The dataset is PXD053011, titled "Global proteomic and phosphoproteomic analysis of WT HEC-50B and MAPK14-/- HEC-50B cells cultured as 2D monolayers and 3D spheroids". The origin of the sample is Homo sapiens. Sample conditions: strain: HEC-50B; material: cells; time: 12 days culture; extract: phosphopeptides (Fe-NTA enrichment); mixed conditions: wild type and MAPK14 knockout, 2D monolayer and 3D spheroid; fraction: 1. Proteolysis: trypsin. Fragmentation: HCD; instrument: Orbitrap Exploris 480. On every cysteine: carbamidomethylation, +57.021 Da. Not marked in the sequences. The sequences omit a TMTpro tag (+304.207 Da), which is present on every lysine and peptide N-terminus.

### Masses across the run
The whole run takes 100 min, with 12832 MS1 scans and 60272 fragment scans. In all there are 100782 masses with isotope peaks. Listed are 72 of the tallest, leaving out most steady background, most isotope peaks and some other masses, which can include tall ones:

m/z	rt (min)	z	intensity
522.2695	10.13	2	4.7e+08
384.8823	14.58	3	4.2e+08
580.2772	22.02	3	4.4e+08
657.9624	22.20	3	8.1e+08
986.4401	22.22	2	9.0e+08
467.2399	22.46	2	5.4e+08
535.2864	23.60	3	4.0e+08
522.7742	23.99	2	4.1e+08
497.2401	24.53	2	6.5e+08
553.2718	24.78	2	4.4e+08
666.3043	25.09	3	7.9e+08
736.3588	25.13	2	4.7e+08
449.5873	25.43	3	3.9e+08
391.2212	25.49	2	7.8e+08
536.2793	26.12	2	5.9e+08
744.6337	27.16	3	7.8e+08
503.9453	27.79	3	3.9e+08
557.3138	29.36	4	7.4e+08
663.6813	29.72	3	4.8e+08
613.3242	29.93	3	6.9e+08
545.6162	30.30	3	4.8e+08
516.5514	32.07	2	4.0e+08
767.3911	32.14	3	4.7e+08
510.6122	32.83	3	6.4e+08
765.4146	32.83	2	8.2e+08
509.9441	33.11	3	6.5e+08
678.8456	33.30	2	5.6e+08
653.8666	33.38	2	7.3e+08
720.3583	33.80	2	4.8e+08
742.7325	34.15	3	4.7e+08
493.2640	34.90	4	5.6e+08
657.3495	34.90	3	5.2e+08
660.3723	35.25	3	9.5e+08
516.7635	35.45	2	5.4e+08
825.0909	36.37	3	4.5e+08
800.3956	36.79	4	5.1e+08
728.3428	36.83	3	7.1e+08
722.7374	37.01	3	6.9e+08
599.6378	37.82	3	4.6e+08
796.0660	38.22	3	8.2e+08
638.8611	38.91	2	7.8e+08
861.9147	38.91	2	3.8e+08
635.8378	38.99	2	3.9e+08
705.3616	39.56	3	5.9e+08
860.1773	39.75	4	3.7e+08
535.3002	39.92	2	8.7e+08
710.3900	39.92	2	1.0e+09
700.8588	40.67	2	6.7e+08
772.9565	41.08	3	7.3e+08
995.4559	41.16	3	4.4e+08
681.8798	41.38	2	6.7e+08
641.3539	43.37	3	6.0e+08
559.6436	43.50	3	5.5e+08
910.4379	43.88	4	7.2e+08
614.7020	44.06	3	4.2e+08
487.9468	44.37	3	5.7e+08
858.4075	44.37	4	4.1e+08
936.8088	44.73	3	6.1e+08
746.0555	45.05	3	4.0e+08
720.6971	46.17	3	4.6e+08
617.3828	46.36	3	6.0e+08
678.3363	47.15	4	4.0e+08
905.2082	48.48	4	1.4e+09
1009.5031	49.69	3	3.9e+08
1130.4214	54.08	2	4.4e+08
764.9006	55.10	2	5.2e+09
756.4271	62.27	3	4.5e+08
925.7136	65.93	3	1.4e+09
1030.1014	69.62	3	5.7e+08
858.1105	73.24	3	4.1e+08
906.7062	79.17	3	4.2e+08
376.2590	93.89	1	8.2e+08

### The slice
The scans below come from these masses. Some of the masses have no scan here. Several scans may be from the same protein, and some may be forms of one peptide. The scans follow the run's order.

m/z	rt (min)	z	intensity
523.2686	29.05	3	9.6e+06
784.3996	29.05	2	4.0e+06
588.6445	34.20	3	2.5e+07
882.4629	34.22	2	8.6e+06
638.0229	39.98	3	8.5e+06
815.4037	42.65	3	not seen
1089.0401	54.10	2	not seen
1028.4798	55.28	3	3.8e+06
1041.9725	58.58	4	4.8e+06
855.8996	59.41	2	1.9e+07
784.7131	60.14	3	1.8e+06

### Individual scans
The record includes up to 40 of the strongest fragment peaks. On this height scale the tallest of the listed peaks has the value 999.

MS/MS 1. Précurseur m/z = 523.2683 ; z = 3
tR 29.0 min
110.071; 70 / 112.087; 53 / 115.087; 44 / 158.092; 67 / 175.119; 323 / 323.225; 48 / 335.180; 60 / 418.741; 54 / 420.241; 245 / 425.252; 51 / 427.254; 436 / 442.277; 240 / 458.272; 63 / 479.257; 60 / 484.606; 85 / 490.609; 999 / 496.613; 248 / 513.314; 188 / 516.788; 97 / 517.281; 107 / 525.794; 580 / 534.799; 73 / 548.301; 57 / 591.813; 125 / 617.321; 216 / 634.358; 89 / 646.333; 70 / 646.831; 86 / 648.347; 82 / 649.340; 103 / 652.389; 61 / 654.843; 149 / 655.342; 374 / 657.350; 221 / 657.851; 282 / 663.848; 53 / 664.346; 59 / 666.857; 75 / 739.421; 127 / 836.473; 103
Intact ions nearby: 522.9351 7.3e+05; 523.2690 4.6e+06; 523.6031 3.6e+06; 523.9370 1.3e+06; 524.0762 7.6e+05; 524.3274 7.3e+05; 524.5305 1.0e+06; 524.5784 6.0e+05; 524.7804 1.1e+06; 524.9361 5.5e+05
Matched peaks: 175.119 [y1 +R], 442.277 [y4 +PGL], 513.314 [y5 +A], 427.254 [y8^2 +PSR], 420.241 [b1 +D], 548.301 [b2 +Q], 158.092 [y1-17], 425.252 [y4-17], 652.389 [y6-17], 739.421 [y7-17], 836.473 [y8-17], 418.741 [y8-17^2], 525.794 [y10-98^2], 617.321 [b3-98], 479.257 [b6-98^2], 591.813 [b9-98^2], 490.609 [p-98^3], 112.087 [imm(R-17)]
Best candidate: DQS(ph)PSRAPGLR (confident)

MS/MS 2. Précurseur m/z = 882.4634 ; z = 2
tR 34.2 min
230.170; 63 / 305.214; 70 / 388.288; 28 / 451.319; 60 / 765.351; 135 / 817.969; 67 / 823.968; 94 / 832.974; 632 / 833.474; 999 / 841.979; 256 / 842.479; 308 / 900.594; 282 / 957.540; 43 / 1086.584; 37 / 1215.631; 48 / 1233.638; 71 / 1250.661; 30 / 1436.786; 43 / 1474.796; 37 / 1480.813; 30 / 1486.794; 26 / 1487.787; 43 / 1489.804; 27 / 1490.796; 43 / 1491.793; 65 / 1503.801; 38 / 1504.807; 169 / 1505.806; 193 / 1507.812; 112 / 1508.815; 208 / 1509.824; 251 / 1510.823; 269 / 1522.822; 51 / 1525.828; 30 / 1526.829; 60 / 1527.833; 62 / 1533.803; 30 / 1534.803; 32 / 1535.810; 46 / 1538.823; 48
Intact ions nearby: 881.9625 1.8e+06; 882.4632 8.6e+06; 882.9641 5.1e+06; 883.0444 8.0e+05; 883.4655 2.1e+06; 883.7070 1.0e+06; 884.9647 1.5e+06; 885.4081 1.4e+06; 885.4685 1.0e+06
Matched peaks: 451.319 [y1 +K], 957.540 [b7-98], 1086.584 [b8-98], 1215.631 [b9-98], 833.474 [p-98^2], 305.214 [whole tag]
Best candidate: AGLREGS(ph)EEK (probable)

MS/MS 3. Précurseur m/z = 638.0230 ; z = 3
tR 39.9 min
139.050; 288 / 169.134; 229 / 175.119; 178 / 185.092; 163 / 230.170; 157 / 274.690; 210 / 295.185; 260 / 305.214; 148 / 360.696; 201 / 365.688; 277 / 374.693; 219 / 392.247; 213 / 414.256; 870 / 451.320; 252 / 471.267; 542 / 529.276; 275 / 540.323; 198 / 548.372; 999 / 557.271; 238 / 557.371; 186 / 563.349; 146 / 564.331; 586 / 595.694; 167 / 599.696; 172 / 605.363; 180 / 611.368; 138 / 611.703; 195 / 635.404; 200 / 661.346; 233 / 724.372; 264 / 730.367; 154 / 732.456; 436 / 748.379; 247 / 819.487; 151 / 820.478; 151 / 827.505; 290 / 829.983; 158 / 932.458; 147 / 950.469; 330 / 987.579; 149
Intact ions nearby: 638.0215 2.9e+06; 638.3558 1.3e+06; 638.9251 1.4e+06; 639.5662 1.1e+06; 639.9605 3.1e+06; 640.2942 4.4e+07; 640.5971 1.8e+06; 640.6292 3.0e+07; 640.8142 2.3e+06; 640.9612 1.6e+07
Matched peaks: 451.320 [y1 +K], 548.372 [y2 +P], 274.690 [y2^2], 635.404 [y3 +S], 732.456 [y4 +P], 819.487 [y5 +S], 987.579 [y7 +PA], 557.371 [b2-17], 827.505 [b5-98], 414.256 [b5-98^2], 605.363 [p-98^3], 305.214 [whole tag]
Best candidate: RLPSS(ph)PASPSPK (probable); else RLPS(ph)SPASPSPK (unlikely)
The peaks do not settle the modification site.

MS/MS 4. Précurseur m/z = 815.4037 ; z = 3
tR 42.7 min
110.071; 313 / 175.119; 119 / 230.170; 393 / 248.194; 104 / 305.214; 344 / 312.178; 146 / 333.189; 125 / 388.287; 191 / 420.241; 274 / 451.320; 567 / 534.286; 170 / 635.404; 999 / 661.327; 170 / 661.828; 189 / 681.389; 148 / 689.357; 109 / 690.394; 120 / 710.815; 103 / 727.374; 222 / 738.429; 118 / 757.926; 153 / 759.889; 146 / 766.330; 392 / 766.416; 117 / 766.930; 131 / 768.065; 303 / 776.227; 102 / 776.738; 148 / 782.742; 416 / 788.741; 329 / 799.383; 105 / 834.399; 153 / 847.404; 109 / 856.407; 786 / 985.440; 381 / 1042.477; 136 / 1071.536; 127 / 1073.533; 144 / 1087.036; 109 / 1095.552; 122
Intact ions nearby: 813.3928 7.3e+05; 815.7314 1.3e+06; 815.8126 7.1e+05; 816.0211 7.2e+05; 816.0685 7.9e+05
Matched peaks: 451.320 [y1 +K], 635.404 [y3 +PS], 420.241 [b1 +D], 799.383 [b4 +YSE], 985.440 [b6 +AD], 1042.477 [b7 +G], 681.389 [y10-98^2], 856.407 [b13-98^2], 782.742 [p-98^3], 305.214 [whole tag]
Best candidate: DYSEADGLSERTT(ph)PSK (likely); else DYSEADGLS(ph)ERTTPSK (unlikely); else DYSEADGLSERT(ph)TPSK (unlikely)
The peaks do not settle the modification site.

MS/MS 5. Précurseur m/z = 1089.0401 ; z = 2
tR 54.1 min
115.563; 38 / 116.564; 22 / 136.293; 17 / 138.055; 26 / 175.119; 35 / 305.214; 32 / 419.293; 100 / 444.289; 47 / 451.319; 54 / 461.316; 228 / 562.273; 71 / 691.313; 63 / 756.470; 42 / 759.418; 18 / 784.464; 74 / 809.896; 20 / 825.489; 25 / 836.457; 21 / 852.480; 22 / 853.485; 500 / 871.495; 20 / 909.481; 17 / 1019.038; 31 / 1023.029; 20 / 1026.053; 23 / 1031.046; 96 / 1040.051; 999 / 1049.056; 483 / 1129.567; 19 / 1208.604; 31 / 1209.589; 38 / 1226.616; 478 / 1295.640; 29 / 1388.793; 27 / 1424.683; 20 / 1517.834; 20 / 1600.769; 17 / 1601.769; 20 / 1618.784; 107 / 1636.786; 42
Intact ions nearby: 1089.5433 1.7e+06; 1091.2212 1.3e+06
Matched peaks: 175.119 [y1 +R], 562.273 [y4 +WNS], 691.313 [y5 +E], 1129.567 [y9], 1226.616 [y10 +P], 461.316 [b1 +R], 784.464 [b4 +PPE], 1208.604 [y10-18], 1209.589 [y10-17], 1295.640 [y11-98], 1424.683 [y12-98], 1618.784 [y14-98], 809.896 [y14-98^2], 853.485 [b5-98], 1388.793 [b10-98], 1517.834 [b11-98], 759.418 [b11-98^2], 909.481 [b13-98^2], 756.470 [a4], 1040.051 [p-98^2], 305.214 [whole tag]
Best candidate: RPPES(ph)PPIVEEWNSR (confident)

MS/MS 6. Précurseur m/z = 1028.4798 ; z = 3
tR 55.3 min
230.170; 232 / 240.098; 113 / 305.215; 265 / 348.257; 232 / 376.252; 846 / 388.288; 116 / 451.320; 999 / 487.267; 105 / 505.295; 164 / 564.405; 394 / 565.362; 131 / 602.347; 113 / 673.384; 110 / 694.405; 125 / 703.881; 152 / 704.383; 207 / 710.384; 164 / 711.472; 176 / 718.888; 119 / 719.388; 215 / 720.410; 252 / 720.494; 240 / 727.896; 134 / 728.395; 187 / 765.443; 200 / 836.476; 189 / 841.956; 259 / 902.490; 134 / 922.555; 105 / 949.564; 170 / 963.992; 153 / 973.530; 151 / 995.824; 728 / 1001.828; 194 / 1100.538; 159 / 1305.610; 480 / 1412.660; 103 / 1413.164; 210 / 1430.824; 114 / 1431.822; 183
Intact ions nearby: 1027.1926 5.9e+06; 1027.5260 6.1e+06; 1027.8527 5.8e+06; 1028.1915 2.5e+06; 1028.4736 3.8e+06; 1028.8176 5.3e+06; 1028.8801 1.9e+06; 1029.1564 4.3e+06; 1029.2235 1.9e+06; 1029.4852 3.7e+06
Matched peaks: 451.320 [y1 +K], 564.405 [y2 +L], 711.472 [y3 +F], 720.410 [y9^2], 841.956 [y11^2 +QD], 963.992 [y13^2 +ED], 1100.538 [y16^2 +TGD], 376.252 [b1 +A], 602.347 [b3 +PE], 505.295 [y6-17^2], 1305.610 [y20-98^2], 348.257 [a1], 995.824 [p-98^3], 305.215 [whole tag]
Best candidate: APES(ph)DTGDEDQDQERDTVFLK (probable)

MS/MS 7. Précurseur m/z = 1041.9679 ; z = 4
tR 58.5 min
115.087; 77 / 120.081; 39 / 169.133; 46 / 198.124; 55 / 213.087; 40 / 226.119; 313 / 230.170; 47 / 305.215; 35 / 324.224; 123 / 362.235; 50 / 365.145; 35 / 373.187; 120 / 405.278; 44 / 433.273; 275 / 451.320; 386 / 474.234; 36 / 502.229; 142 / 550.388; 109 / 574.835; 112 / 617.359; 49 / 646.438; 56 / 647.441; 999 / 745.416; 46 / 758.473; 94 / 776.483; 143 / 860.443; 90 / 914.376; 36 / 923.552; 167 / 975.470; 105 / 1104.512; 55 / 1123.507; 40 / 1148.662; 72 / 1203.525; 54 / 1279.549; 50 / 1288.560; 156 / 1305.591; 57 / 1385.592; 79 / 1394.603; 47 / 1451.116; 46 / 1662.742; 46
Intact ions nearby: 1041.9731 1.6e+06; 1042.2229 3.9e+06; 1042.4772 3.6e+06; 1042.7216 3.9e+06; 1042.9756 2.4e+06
Matched peaks: 451.320 [y1 +K], 550.388 [y2 +V], 647.441 [y3 +P], 324.224 [y3^2], 776.483 [y4 +E], 923.552 [y5 +F], 1148.662 [y7 +PQ], 574.835 [y7^2], 362.235 [b1 +G], 433.273 [b2 +A], 617.359 [b4 +PS], 745.416 [b5 +Q], 860.443 [b6 +D], 975.470 [b7 +D], 1104.512 [b8 +E], 1305.591 [b11 +SGG], 1662.742 [b14 +IED], 1123.507 [b20^2], 1203.525 [b21^2 +C], 758.473 [y4-18], 1288.560 [b11-17], 1394.603 [b25-98^2], 405.278 [a2], 198.124 [internal PQ-28], 213.087 [internal PD], 226.119 [internal PQ], 373.187 [internal PQF], 502.229 [internal PQFE], 120.081 [imm(F)], 305.215 [whole tag]
Best candidate: GAPSQDDESGGIEDSPDRGACST(ph)PDMPQFEPVK (likely); else GAPSQDDESGGIEDSPDRGACS(ph)TPDMPQFEPVK (unlikely)
The peaks do not settle the modification site.

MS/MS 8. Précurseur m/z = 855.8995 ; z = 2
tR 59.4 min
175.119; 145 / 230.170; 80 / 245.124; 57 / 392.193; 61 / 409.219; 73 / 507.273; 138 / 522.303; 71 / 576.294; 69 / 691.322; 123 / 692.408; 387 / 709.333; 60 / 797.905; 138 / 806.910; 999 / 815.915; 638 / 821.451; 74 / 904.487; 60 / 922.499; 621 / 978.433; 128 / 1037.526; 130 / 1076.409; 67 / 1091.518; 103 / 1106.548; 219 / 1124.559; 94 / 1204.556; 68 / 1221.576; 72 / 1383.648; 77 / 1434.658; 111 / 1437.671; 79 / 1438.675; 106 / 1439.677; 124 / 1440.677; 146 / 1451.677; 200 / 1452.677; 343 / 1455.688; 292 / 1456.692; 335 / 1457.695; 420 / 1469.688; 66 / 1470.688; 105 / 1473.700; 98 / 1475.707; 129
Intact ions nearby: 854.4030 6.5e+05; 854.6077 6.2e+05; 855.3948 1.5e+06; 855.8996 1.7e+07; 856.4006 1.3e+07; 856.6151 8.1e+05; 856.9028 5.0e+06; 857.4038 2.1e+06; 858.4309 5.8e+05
Matched peaks: 175.119 [y1 +R], 409.219 [y3 +FS], 522.303 [y4 +L], 692.408 [y6 +GL], 821.451 [y7 +E], 922.499 [y8 +T], 1037.526 [y9 +D], 507.273 [b2 +SD], 1076.409 [b7], 245.124 [y2-17], 392.193 [y3-17], 904.487 [y8-18], 1106.548 [y10-98], 1221.576 [y11-98], 576.294 [b3-98], 691.322 [b4-98], 978.433 [b7-98], 1091.518 [b8-98], 806.910 [p-98^2]
Best candidate: SDS(ph)DTEGLLFSR (confident)

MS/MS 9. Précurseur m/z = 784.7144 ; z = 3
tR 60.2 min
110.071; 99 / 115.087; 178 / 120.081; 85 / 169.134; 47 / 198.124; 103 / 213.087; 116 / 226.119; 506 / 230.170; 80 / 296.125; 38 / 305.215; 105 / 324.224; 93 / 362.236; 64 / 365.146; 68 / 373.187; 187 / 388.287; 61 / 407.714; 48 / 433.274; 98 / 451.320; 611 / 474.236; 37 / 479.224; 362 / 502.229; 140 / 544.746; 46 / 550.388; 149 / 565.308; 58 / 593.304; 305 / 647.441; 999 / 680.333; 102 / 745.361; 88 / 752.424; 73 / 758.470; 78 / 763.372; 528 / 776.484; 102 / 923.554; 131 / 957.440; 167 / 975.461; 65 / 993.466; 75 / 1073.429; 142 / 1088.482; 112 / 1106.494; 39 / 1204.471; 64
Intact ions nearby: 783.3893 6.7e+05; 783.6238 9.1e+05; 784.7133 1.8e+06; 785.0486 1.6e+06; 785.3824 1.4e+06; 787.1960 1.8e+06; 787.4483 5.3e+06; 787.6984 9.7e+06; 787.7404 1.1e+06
Matched peaks: 451.320 [y1 +K], 550.388 [y2 +V], 647.441 [y3 +P], 324.224 [y3^2], 776.484 [y4 +E], 923.554 [y5 +F], 362.236 [b1 +G], 433.274 [b2 +A], 593.304 [b3 +C], 680.333 [b4 +S], 1073.429 [b7 +T(ph)PD], 1204.471 [b8 +M], 758.470 [y4-18], 763.372 [b5-98], 975.461 [b7-98], 1106.494 [b8-98], 565.308 [a3], 198.124 [internal PQ-28], 213.087 [internal PD], 226.119 [internal PQ], 373.187 [internal PQF], 502.229 [internal PQFE], 120.081 [imm(F)], 305.215 [whole tag]
Best candidate: GACST(ph)PDMPQFEPVK (probable)

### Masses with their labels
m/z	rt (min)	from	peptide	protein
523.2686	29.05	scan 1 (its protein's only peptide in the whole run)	DQS(ph)PSRAPGLR	HMOX1 (rests on one peptide)
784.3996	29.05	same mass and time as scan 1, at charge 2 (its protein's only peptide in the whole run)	DQS(ph)PSRAPGLR	HMOX1 (rests on one peptide)
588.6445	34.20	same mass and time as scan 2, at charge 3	AGLREGS(ph)EEK	EPB41L1
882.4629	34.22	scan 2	AGLREGS(ph)EEK	EPB41L1
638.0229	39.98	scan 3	RLPSS(ph)PASPSPK (site uncertain)	EPB41L1
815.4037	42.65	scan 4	DYSEADGLSERTT(ph)PSK (site uncertain)	EPB41L1
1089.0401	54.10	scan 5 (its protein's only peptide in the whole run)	RPPES(ph)PPIVEEWNSR	RAMAC (or a close relative) (rests on one peptide)
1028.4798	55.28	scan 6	APES(ph)DTGDEDQDQERDTVFLK	EPB41L1
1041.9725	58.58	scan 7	GAPSQDDESGGIEDSPDRGACST(ph)PDMPQFEPVK (site uncertain)	EPB41L1
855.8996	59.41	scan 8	SDS(ph)DTEGLLFSR	EPB41L1
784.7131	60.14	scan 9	GACST(ph)PDMPQFEPVK	EPB41L1

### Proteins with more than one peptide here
- Scans 2, 3, 4, 6, 7, 8 and 9: 7 peptides of Band 4.1-like protein 1 (EPB41L1, Q9H4G0). These scans cover residues 67-82, 537-548, 558-567, 575-595, 648-659 and 664-696 of its 881 residues.